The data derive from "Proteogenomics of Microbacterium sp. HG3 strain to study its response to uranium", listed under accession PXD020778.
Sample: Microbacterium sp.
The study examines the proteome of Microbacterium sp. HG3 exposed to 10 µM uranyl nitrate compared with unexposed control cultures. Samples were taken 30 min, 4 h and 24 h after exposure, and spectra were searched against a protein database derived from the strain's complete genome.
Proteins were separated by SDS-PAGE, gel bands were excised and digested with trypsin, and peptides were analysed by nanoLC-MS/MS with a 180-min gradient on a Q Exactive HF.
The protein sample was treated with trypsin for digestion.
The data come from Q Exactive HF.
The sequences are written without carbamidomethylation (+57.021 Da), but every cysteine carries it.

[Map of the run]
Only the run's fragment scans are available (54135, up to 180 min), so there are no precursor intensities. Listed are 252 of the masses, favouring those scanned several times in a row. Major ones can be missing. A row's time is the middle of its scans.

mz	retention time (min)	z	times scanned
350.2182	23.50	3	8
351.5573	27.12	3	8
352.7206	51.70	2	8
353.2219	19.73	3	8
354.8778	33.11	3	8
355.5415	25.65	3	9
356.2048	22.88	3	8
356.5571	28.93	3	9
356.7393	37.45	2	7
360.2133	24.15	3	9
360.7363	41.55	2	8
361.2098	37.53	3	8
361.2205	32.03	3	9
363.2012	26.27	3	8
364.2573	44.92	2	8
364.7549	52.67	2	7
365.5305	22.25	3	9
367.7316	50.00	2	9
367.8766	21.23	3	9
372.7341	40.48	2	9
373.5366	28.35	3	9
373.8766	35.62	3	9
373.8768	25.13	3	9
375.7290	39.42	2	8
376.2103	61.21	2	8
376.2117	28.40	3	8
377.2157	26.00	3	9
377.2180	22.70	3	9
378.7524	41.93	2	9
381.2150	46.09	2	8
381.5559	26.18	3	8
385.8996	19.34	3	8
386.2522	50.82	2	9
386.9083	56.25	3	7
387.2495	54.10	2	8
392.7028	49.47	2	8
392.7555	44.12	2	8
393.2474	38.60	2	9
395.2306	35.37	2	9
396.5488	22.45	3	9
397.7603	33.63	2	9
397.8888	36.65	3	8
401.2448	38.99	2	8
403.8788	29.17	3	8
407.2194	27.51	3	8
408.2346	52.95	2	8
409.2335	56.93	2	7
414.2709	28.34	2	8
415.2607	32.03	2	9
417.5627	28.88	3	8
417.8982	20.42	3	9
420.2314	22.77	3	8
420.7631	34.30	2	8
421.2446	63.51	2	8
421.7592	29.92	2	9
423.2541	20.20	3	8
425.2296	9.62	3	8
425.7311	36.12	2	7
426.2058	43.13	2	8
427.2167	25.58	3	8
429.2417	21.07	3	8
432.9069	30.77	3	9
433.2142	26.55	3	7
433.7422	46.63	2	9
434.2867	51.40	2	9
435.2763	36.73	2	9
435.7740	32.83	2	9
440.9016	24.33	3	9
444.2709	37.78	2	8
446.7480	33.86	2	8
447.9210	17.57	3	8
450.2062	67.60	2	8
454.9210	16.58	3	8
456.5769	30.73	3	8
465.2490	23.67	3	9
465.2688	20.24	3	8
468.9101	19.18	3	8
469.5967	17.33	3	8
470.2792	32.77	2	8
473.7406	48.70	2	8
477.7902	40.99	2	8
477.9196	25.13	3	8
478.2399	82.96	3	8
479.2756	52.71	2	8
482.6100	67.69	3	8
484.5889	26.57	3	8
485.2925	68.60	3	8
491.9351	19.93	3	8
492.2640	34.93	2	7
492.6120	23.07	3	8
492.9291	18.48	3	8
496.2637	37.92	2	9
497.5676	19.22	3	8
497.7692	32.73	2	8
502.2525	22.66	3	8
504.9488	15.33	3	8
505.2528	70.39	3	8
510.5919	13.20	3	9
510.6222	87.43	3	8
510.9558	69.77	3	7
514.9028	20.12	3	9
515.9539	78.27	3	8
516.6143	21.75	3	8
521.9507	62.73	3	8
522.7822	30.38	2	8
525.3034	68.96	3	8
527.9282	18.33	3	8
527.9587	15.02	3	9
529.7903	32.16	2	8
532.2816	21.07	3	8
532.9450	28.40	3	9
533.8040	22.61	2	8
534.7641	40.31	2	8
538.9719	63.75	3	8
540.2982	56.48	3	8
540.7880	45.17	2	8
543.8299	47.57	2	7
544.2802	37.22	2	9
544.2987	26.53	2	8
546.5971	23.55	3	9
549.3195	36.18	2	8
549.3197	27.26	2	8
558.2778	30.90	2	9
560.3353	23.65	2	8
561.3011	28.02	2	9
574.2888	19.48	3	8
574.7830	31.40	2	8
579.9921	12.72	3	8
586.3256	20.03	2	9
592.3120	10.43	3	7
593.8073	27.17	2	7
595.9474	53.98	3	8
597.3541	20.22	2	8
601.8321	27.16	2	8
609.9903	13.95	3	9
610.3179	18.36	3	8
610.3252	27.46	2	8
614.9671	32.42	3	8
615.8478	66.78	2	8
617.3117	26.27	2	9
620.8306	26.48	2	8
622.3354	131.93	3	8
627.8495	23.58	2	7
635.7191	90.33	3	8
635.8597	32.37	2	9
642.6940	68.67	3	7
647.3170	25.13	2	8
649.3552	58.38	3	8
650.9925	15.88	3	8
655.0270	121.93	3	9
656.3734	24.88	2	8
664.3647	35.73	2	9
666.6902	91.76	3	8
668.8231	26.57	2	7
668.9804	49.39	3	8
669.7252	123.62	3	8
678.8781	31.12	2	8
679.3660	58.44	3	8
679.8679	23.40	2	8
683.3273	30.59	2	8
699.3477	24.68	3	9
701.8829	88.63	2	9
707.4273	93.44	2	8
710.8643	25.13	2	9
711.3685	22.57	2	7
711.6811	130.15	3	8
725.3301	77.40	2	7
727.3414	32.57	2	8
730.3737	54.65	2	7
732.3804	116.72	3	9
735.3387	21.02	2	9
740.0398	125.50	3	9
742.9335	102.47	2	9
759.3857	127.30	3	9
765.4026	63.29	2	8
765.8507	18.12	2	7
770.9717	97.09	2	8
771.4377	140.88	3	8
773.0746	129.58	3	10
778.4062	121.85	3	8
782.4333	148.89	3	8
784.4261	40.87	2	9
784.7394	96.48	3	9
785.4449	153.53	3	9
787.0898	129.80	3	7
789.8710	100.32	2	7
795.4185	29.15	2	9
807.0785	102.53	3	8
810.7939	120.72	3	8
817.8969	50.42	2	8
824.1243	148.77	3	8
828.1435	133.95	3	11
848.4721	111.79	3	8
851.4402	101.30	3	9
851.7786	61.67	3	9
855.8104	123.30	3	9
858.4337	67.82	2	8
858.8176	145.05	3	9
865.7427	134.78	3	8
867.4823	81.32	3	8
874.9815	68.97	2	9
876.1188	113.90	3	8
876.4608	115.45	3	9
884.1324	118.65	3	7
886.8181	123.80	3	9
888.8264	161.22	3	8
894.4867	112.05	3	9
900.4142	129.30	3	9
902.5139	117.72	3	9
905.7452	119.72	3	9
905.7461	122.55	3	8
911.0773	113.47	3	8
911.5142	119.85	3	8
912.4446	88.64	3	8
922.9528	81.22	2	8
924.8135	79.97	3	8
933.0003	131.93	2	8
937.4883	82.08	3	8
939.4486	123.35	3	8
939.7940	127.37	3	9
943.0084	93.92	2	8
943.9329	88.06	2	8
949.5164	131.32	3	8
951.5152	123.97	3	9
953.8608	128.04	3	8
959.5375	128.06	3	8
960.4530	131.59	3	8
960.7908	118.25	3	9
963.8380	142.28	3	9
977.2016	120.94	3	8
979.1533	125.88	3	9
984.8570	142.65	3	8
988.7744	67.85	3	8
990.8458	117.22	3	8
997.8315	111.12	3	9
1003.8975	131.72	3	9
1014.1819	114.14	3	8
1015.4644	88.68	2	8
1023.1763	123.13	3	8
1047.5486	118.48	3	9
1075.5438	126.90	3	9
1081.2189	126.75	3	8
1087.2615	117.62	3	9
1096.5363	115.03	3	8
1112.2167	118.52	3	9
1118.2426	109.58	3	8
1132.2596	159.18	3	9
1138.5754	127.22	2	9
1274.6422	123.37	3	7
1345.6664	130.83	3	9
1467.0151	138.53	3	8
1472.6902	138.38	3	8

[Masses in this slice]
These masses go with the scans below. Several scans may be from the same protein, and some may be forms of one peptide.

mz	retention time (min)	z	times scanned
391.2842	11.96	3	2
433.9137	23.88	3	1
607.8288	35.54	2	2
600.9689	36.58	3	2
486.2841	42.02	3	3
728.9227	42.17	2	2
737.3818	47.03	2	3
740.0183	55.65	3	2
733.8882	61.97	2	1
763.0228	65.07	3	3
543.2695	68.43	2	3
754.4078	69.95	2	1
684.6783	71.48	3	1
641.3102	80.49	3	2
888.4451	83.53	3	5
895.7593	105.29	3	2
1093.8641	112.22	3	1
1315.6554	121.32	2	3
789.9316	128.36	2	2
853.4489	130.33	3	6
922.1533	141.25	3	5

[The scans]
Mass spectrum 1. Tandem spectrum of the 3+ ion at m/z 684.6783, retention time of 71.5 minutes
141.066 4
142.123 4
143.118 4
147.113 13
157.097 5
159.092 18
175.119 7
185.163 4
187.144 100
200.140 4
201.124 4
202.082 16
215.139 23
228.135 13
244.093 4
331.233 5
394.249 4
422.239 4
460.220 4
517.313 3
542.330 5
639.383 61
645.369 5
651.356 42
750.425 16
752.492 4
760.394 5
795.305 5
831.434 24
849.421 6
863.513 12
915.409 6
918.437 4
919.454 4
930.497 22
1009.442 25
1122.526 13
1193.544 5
Sequence: TIAERYDCIVADQWALK - 99%
Annotation: 147.113: y1 | 331.233: y3 | 517.313: y4 | 645.369: y5 | 760.394: y6 | 831.434: y7 | 930.497: y8 | 919.454: y15++ | 215.139: b2 | 1009.442: b8 | 1122.526: b9 | 187.144: a2 | 244.093: DQ internal | 159.092: W immonium

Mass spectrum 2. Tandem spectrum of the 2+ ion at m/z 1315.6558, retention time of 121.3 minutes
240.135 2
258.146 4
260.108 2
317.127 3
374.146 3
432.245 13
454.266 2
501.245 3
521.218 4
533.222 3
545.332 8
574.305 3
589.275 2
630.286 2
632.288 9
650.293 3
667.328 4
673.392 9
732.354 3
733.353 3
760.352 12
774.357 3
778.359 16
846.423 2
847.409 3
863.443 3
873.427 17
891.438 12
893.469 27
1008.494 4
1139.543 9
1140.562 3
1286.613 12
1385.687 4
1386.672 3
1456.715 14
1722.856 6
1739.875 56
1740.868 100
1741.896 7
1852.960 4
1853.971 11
Sequence: VGTFGGMQIPSVAVFMDGYQLGVEK - 99%
Source protein: BMP family ABC transporter substrate-binding protein (NMQ05_06230, A0ACD4B9L2, Microbacterium maritypicum)
Annotation: 432.245: y4 | 545.332: y5 | 673.392: y6 | 893.469: y8 | 1008.494: y9 | 1139.543: y10 | 1286.613: y11 | 1385.687: y12 | 1456.715: y13 | 1739.875: y16 | 1852.960: y17 | 258.146: b3 | 650.293: b7 | 778.359: b8 | 891.438: b9 | 1722.856: y16-NH3 | 240.135: b3-H2O | 501.245: b6-H2O | 632.288: b7-H2O | 760.352: b8-H2O | 873.427: b9-H2O | 863.443: a9 | 260.108: MQ internal | 317.127: GMQ internal | 454.266: PSVAV internal | 1740.868: y16 isotope

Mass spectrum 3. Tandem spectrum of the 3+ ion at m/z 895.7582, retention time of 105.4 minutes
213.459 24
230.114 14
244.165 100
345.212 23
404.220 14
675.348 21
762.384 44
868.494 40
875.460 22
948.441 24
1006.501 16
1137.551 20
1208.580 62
Sequence: ETDLRDAFTQSNVAMMLSGSWTPK - 90%
Annotation: 244.165: y2 | 345.212: y3 | 675.348: y6 | 762.384: y7 | 875.460: y8 | 1006.501: y9 | 1137.551: y10 | 1208.580: y11 | 948.441: b8 | 230.114: TQ internal

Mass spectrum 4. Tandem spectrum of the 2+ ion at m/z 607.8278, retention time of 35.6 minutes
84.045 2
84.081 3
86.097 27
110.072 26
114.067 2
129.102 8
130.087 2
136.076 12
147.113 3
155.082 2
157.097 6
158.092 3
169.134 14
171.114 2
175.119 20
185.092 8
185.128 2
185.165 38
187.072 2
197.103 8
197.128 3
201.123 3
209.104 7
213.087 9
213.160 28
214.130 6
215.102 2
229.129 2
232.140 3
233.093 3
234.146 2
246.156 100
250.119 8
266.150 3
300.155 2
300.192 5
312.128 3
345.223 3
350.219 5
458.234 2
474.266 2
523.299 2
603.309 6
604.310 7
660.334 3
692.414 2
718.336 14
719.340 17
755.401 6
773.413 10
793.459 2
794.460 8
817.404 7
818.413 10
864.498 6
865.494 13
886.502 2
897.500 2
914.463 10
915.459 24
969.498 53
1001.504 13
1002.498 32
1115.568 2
Sequence: GRDILAEVDAR - 98%
Annotation: 175.119: y1 | 246.156: y2 | 660.334: y6 | 773.413: y7 | 886.502: y8 | 214.130: b2 | 755.401: b7 | 969.498: b9 | 158.092: y1-NH3 | 229.129: y2-NH3 | 197.103: b2-NH3 | 312.128: b3-NH3 | 300.155: AEV internal | 84.045: E-H2O immonium | 86.097: L/I immonium
Likely co-fragmented peptide: VLSPVDEEAVR (2+), giving 213.160: b2 | 300.192: b3 | 345.223: y3 | 474.266: y4 | 603.309: y5 | 718.336: y6 | 817.404: y7 | 914.463: y8

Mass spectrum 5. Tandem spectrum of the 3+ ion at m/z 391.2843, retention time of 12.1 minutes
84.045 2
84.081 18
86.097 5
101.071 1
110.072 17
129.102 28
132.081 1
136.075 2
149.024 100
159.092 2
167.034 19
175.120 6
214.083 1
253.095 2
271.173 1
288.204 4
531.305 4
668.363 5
Sequence: no confident match

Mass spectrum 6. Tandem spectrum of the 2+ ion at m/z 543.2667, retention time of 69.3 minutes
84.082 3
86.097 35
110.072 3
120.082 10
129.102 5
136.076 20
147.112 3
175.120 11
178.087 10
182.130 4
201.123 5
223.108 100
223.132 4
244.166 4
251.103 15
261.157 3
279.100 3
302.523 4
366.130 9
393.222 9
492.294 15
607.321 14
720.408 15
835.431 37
Sequence: SYDLDVFAR - 99%
Annotation: 175.120: y1 | 393.222: y3 | 492.294: y4 | 607.321: y5 | 720.408: y6 | 835.431: y7 | 251.103: b2 | 366.130: b3 | 223.108: a2 | 279.100: YD internal | 86.097: L/I immonium | 120.082: F immonium | 136.076: Y immonium

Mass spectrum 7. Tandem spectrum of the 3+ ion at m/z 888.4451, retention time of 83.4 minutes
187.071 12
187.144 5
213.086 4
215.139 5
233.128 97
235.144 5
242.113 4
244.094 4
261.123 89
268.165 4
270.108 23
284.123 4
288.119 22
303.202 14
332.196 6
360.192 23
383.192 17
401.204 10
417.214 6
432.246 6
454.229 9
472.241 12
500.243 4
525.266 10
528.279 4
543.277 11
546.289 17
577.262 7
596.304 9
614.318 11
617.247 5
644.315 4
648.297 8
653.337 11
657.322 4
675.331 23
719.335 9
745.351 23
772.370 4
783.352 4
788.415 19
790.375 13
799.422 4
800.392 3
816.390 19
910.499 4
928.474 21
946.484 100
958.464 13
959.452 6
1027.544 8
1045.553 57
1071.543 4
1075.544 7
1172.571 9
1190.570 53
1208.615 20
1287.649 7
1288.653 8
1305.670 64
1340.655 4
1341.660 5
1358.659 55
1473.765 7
Sequence: DATLAAAKGEFDPAPYVGTLENEGVK - 99%
Source protein: BMP family ABC transporter substrate-binding protein (NMQ05_06230, A0ACD4B9L2, Microbacterium maritypicum)
Annotation: 303.202: y3 | 432.246: y4 | 546.289: y5 | 675.331: y6 | 788.415: y7 | 946.484: y9 | 1045.553: y10 | 1208.615: y11 | 1305.670: y12 | 653.337: y12++ | 1473.765: y14 | 187.071: b2 | 288.119: b3 | 401.204: b4 | 472.241: b5 | 543.277: b6 | 614.318: b7 | 928.474: b10 | 1075.544: b11 | 1190.570: b12 | 644.315: b13++ | 1358.659: b14 | 528.279: y5-H2O | 657.322: y6-H2O | 1027.544: y10-H2O | 1287.649: y12-H2O | 1288.653: y12-NH3 | 270.108: b3-H2O | 383.192: b4-H2O | 454.229: b5-H2O | 525.266: b6-H2O | 596.304: b7-H2O | 1340.655: b14-H2O | 187.144: TL-CO internal | 213.086: DP internal | 215.139: TL internal | 233.128: PY-CO internal | 244.094: EN internal | 261.123: PY internal | 284.123: DPA internal | 360.192: PYV internal | 417.214: PYVG internal | 1341.660: b14-H2O isotope

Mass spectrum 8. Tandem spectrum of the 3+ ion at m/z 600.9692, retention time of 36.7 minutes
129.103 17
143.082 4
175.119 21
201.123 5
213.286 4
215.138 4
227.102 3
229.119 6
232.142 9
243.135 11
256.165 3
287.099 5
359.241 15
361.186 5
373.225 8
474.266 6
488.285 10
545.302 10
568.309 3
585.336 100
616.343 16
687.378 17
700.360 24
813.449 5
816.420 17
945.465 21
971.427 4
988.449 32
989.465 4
Sequence: KMLSNQGGGDIDPEALR - 90%
Annotation: 175.119: y1 | 359.241: y3 | 488.285: y4 | 585.336: y5 | 700.360: y6 | 813.449: y7 | 373.225: b3 | 988.449: b10 | 568.309: y5-NH3 | 971.427: b10-NH3 | 201.123: LS internal | 227.102: PE internal | 229.119: DI internal | 287.099: GGGD internal

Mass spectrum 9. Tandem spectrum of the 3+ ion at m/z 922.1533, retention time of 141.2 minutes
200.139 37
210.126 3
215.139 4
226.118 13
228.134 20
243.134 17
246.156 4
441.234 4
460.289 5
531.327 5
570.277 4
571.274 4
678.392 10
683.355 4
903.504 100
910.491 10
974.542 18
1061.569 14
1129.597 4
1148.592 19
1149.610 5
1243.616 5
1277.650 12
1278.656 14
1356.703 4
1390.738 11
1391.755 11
Sequence: QVPTLEELYTSILESSAPQFATIAR - 99%
Annotation: 246.156: y2 | 460.289: y4 | 531.327: y5 | 678.392: y6 | 903.504: y8 | 974.542: y9 | 1061.569: y10 | 1148.592: y11 | 1277.650: y12 | 1390.738: y13 | 228.134: b2 | 910.491: b8 | 210.126: b2-H2O | 1243.616: b11-H2O | 1356.703: b12-H2O | 200.139: a2 | 215.139: TL internal | 226.118: PQ internal | 243.134: LE internal | 441.234: PTLE internal | 570.277: PTLEE internal | 1278.656: y12 isotope

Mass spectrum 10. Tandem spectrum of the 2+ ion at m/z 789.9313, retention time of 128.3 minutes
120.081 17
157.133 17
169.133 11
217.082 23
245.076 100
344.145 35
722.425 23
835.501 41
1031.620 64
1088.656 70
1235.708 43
Sequence: DEVFGPVLSVLTFR - 90%
Source protein: Aldehyde dehydrogenase family protein (NMQ05_07535, A0ACD4BA85, Microbacterium maritypicum)
Annotation: 722.425: y6 | 835.501: y7 | 1031.620: y9 | 1088.656: y10 | 1235.708: y11 | 245.076: b2 | 344.145: b3 | 217.082: a2 | 120.081: F immonium

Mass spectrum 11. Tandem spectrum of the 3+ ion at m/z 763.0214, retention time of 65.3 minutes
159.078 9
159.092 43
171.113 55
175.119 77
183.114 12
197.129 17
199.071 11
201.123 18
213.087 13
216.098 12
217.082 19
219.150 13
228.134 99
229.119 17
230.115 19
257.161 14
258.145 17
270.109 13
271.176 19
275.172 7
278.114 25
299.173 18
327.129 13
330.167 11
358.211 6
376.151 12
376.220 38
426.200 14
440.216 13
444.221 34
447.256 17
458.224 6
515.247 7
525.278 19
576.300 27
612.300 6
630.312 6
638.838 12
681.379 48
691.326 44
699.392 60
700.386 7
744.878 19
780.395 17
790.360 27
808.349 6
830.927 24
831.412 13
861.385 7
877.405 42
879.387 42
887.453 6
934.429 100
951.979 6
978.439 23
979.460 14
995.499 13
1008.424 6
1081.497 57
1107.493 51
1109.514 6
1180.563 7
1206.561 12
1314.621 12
Sequence: YNEDKSAAVEVFGWDEATQK - 99%
Source protein: BMP family ABC transporter substrate-binding protein (NMQ05_06230, A0ACD4B9L2, Microbacterium maritypicum)
Annotation: 275.172: y2 | 376.220: y3 | 447.256: y4 | 576.300: y5 | 691.326: y6 | 877.405: y7 | 934.429: y8 | 1081.497: y9 | 1180.563: y10 | 278.114: b2 | 808.349: b7 | 879.387: b8 | 1107.493: b10 | 1206.561: b11 | 257.161: y2-H2O | 258.145: y2-NH3 | 358.211: y3-H2O | 790.360: b14-NH3++ | 159.078: SA internal | 201.123: VE-CO internal | 229.119: VE internal | 230.115: TQ internal | 159.092: W immonium
Likely co-fragmented peptide: AVGASELTAPDYVSIDVRPGDR (3+), giving 171.113: b2 | 175.119: y1 | 228.134: b3 | 299.173: b4 | 444.221: y4 | 515.247: b6 | 699.392: y6

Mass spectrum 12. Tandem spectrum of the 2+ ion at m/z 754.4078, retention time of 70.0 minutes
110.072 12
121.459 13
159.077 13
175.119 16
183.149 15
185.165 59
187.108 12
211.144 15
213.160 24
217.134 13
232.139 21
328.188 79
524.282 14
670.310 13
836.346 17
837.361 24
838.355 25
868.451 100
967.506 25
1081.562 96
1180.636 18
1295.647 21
Sequence: VLDVNVTGTFVTSR - 90%
Annotation: 175.119: y1 | 868.451: y8 | 1081.562: y10 | 1180.636: y11 | 1295.647: y12 | 213.160: b2 | 328.188: b3 | 185.165: a2 | 159.077: TG internal

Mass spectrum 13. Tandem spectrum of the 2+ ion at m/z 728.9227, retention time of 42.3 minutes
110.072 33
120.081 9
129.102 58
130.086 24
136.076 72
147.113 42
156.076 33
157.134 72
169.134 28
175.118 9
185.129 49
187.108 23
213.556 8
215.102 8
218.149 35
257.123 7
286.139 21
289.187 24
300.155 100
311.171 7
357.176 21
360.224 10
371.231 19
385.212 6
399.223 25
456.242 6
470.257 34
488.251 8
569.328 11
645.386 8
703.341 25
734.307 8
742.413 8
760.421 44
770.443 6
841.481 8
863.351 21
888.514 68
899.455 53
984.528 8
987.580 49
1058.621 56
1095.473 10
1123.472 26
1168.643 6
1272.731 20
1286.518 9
Sequence: AIDVAVKDATLAAAK - 99%
Source protein: BMP family ABC transporter substrate-binding protein (NMQ05_06230, A0ACD4B9L2, Microbacterium maritypicum)
Annotation: 147.113: y1 | 218.149: y2 | 289.187: y3 | 360.224: y4 | 645.386: y7 | 760.421: y8 | 888.514: y9 | 987.580: y10 | 1058.621: y11 | 185.129: b2 | 300.155: b3 | 399.223: b4 | 470.257: b5 | 569.328: b6 | 984.528: b10 | 1168.643: b12 | 129.102: y1-H2O | 130.086: y1-NH3 | 742.413: y8-H2O | 157.134: a2 | 371.231: a4 | 187.108: DV-CO internal | 215.102: DV internal | 286.139: DVA internal
Likely co-fragmented peptide: FAERDDEPYYPVNTPTDR (3+), giving 175.118: y1 | 703.341: y6 | 734.307: b6 | 863.351: b7 | 899.455: y8 | 1123.472: b9

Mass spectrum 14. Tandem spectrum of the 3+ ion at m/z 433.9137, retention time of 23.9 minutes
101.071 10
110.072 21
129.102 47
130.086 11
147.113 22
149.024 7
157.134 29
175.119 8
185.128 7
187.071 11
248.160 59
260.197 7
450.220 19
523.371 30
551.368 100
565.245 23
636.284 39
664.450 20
Sequence: ALRPLIADSDTK - 99%
Annotation: 147.113: y1 | 248.160: y2 | 450.220: y4 | 565.245: y5 | 636.284: y6 | 185.128: b2 | 551.368: b5 | 664.450: b6 | 129.102: y1-H2O | 130.086: y1-NH3 | 157.134: a2 | 523.371: a5 | 187.071: AD internal

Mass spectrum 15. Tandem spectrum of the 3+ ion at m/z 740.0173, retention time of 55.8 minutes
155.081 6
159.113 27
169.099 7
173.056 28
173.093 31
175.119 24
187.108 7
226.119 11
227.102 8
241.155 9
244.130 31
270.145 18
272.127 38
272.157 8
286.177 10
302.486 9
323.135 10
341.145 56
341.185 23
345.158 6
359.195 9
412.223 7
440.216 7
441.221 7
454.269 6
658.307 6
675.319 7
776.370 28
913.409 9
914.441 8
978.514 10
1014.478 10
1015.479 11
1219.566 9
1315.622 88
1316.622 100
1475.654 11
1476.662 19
Sequence: DGVSVTALCPGFTHTSFHER - 99%
Source protein: SDR family oxidoreductase (F6W70_07000, A0AAD3X6B4, Microbacterium maritypicum)
Annotation: 175.119: y1 | 441.221: y3 | 675.319: y5 | 776.370: y6 | 1014.478: y8 | 1315.622: y11 | 1475.654: y12 | 173.056: b2 | 272.127: b3 | 341.145: b4-H2O | 440.216: b5-H2O | 244.130: a3 | 155.081: PG internal | 159.113: VS-CO internal | 169.099: VS-H2O internal | 173.093: TA internal | 187.108: VS internal | 286.177: VSV internal | 345.158: ALC internal | 359.195: SVTA internal | 1015.479: y8 isotope | 1316.622: y11 isotope | 1476.662: y12 isotope

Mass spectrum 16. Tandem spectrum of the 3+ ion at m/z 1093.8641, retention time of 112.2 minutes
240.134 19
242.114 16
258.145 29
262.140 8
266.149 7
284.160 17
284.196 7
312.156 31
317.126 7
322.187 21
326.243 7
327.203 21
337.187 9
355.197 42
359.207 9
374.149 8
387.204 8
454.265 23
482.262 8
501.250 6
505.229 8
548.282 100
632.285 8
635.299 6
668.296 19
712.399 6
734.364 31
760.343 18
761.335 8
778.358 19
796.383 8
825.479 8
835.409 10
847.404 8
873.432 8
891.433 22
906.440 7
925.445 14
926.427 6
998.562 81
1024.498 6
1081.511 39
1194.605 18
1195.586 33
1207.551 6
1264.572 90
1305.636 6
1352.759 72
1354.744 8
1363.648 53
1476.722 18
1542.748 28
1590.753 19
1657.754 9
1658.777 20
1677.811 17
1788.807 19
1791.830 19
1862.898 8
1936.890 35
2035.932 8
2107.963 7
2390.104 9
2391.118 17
Relative to scan 2, this peptide measures about 649.27 Da heavier. Shared peaks include that scan's b3, b8 and b9. Moved by the same mass: that scan's y4 to 1081.511 (y9 here), y5 to 1194.605 (y10 here), y8 to 1542.748 (y13 here), y9 to 1657.754 (y14 here), y10 to 1788.807 (y15 here).
Sequence: VGTFGGMQIPSVAVFMDGYQLGVEKYNEDK - 90%
Source protein: BMP family ABC transporter substrate-binding protein (NMQ05_06230, A0ACD4B9L2, Microbacterium maritypicum)
Annotation: 262.140: y2 | 505.229: y4 | 668.296: y5 | 796.383: y6 | 1024.498: y8 | 1081.511: y9 | 1194.605: y10 | 1542.748: y13 | 1657.754: y14 | 1788.807: y15 | 1590.753: y29++ | 258.145: b3 | 778.358: b8 | 891.433: b9 | 374.149: y3-NH3 | 1305.636: y11-NH3 | 734.364: y12-H2O++ | 240.134: b3-H2O | 387.204: b4-H2O | 501.250: b6-H2O | 632.285: b7-H2O | 760.343: b8-H2O | 761.335: b8-NH3 | 873.432: b9-H2O | 266.149: PSV-H2O internal | 284.160: PSV internal | 317.126: GMQ internal | 355.197: PSVA internal | 454.265: PSVAV internal
Likely co-fragmented peptide: VLIANSNLVGDWATWPEFR (2+), giving 322.187: y2 | 326.243: b3 | 548.282: y4 | 712.399: b7 | 835.409: y6 | 1207.551: y9 | 1264.572: y10 | 1363.648: y11 | 1476.722: y12 | 1677.811: y14 | 1862.898: y16

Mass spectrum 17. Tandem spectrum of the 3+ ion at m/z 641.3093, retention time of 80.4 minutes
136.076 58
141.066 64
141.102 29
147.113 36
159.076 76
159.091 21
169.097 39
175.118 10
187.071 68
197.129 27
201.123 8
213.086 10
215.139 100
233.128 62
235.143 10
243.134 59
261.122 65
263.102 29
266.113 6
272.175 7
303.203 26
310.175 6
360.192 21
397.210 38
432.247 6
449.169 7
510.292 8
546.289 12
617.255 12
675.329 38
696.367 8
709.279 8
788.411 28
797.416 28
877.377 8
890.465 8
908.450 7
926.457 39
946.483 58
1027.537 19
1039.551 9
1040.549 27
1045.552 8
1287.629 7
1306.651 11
Against scan 7, this peptide measures about 741.41 Da lighter. Recurring here: that scan's y3, y4, y5, y6, y7, y9 and y10. Moved by the same mass: scan 7's b10 to 187.071 (b2 here), b12 to 449.169 (b4 here), b14 to 617.255 (b6 here).
Sequence: GEFDPAPYVGTLENEGVK - 99%
Source protein: BMP family ABC transporter substrate-binding protein (NMQ05_06230, A0ACD4B9L2, Microbacterium maritypicum)
Annotation: 147.113: y1 | 303.203: y3 | 432.247: y4 | 546.289: y5 | 675.329: y6 | 788.411: y7 | 946.483: y9 | 1045.552: y10 | 187.071: b2 | 449.169: b4 | 617.255: b6 | 877.377: b8 | 1027.537: y10-H2O | 159.076: a2 | 360.192: PYV internal | 136.076: Y immonium
Likely co-fragmented peptide: ELIETWISYK (2+), giving 243.134: b2 | 310.175: y2 | 397.210: y3 | 510.292: y4 | 696.367: y5 | 797.416: y6 | 926.457: y7 | 1039.551: y8

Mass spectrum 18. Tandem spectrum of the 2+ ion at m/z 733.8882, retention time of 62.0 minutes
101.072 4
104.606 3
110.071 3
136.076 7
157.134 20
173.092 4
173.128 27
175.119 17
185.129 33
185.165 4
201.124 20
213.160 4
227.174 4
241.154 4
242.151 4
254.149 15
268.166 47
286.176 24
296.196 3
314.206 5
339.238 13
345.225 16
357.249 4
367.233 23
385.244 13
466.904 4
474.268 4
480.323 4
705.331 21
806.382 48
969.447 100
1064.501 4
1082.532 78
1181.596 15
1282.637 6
Sequence: LATVLYTCAEGLR - 99%
Annotation: 175.119: y1 | 345.225: y3 | 474.268: y4 | 705.331: y6 | 806.382: y7 | 969.447: y8 | 1082.532: y9 | 1181.596: y10 | 1282.637: y11 | 185.129: b2 | 286.176: b3 | 385.244: b4 | 268.166: b3-H2O | 367.233: b4-H2O | 480.323: b5-H2O | 157.134: a2 | 357.249: a4 | 173.092: AT internal | 173.128: TV-CO internal | 185.165: VL-CO internal | 201.124: TV internal | 213.160: VL internal | 296.196: TVL-H2O internal | 314.206: TVL internal | 136.076: Y immonium

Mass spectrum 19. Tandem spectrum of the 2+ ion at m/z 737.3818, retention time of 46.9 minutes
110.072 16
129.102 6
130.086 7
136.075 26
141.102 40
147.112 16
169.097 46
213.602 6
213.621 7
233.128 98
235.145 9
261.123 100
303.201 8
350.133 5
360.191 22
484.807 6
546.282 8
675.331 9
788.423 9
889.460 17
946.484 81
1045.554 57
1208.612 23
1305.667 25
Against scan 17, this peptide measures about 448.16 Da lighter. Recurring here: scan 17's y1, y3, y5, y6, y7, y9 and y10. Moved by the same mass: scan 17's b6 to 169.097 (b2 here).
Sequence: PAPYVGTLENEGVK - 99%
Source protein: BMP family ABC transporter substrate-binding protein (NMQ05_06230, A0ACD4B9L2, Microbacterium maritypicum)
Annotation: 147.112: y1 | 303.201: y3 | 546.282: y5 | 675.331: y6 | 788.423: y7 | 889.460: y8 | 946.484: y9 | 1045.554: y10 | 1208.612: y11 | 1305.667: y12 | 169.097: b2 | 129.102: y1-H2O | 130.086: y1-NH3 | 141.102: a2 | 233.128: PY-CO internal | 261.123: PY internal | 360.191: PYV internal | 136.075: Y immonium

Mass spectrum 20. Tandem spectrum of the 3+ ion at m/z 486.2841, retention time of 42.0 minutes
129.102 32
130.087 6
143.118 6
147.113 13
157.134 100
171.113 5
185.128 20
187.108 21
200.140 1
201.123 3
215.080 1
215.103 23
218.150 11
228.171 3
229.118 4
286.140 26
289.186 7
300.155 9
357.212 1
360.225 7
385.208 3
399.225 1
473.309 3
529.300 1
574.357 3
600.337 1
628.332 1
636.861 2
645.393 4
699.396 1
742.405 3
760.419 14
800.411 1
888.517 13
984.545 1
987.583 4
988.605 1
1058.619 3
The same neutral mass as scan 13, in a different charge state and at about the same time. The peaks in common include that scan's y2, y3, y4, y7, y8, y9, y10 and y11.
Sequence: AIDVAVKDATLAAAK - 99%
Source protein: BMP family ABC transporter substrate-binding protein (NMQ05_06230, A0ACD4B9L2, Microbacterium maritypicum)
Annotation: 147.113: y1 | 218.150: y2 | 289.186: y3 | 360.225: y4 | 473.309: y5 | 574.357: y6 | 645.393: y7 | 760.419: y8 | 888.517: y9 | 987.583: y10 | 1058.619: y11 | 636.861: y13++ | 185.128: b2 | 300.155: b3 | 399.225: b4 | 984.545: b10 | 129.102: y1-H2O | 130.087: y1-NH3 | 200.140: y2-H2O | 201.123: y2-NH3 | 742.405: y8-H2O | 157.134: a2 | 143.118: VA-CO internal | 171.113: VA internal | 187.108: DV-CO internal | 215.103: DV internal | 228.171: VK internal | 229.118: ID internal | 286.140: DVA internal | 357.212: ATLA internal | 385.208: DVAV internal

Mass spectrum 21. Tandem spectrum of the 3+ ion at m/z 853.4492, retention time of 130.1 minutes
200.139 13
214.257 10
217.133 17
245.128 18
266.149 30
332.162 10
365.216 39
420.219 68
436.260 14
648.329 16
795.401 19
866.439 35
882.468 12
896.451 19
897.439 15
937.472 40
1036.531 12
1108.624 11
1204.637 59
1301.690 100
Sequence: QVASLGGDVSPFVPPAVAAFLDTGSR - 90%
Annotation: 420.219: y4 | 648.329: y6 | 795.401: y7 | 866.439: y8 | 937.472: y9 | 1036.531: y10 | 1204.637: y12 | 1301.690: y13 | 245.128: y2-NH3 | 896.451: b10-H2O | 897.439: b10-NH3 | 200.139: a2 | 266.149: PPA internal | 332.162: SPF internal | 365.216: VPPA internal

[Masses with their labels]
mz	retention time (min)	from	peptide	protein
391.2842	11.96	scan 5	unknown	-
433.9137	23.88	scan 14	ALRPLIADSDTK	-
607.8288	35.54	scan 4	GRDILAEVDAR	-
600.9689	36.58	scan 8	KMLSNQGGGDIDPEALR	-
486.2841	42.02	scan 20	AIDVAVKDATLAAAK	BMP family ABC transporter substrate-binding protein (A0ACD4B9L2)
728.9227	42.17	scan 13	AIDVAVKDATLAAAK	BMP family ABC transporter substrate-binding protein (A0ACD4B9L2)
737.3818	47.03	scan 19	PAPYVGTLENEGVK	BMP family ABC transporter substrate-binding protein (A0ACD4B9L2)
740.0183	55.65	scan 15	DGVSVTALCPGFTHTSFHER	SDR family oxidoreductase (A0AAD3X6B4)
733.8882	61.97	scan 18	LATVLYTCAEGLR	-
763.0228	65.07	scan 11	YNEDKSAAVEVFGWDEATQK	BMP family ABC transporter substrate-binding protein (A0ACD4B9L2)
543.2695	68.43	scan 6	SYDLDVFAR	-
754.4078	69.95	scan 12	VLDVNVTGTFVTSR	-
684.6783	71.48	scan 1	TIAERYDCIVADQWALK	-
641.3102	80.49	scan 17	GEFDPAPYVGTLENEGVK	BMP family ABC transporter substrate-binding protein (A0ACD4B9L2)
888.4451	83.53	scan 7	DATLAAAKGEFDPAPYVGTLENEGVK	BMP family ABC transporter substrate-binding protein (A0ACD4B9L2)
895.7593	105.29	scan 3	ETDLRDAFTQSNVAMMLSGSWTPK	-
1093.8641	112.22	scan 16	VGTFGGMQIPSVAVFMDGYQLGVEKYNEDK	BMP family ABC transporter substrate-binding protein (A0ACD4B9L2)
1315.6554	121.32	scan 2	VGTFGGMQIPSVAVFMDGYQLGVEK	BMP family ABC transporter substrate-binding protein (A0ACD4B9L2)
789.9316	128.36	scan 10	DEVFGPVLSVLTFR	Aldehyde dehydrogenase family protein (A0ACD4BA85)
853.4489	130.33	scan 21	QVASLGGDVSPFVPPAVAAFLDTGSR	-
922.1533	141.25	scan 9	QVPTLEELYTSILESSAPQFATIAR	-

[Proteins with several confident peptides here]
- Scans 2, 7, 11, 13, 16, 17, 19 and 20: 7 peptides of BMP family ABC transporter substrate-binding protein (NMQ05_06230, A0ACD4B9L2, Microbacterium maritypicum). These scans cover residues 178-222 and 299-331 of its 373 residues.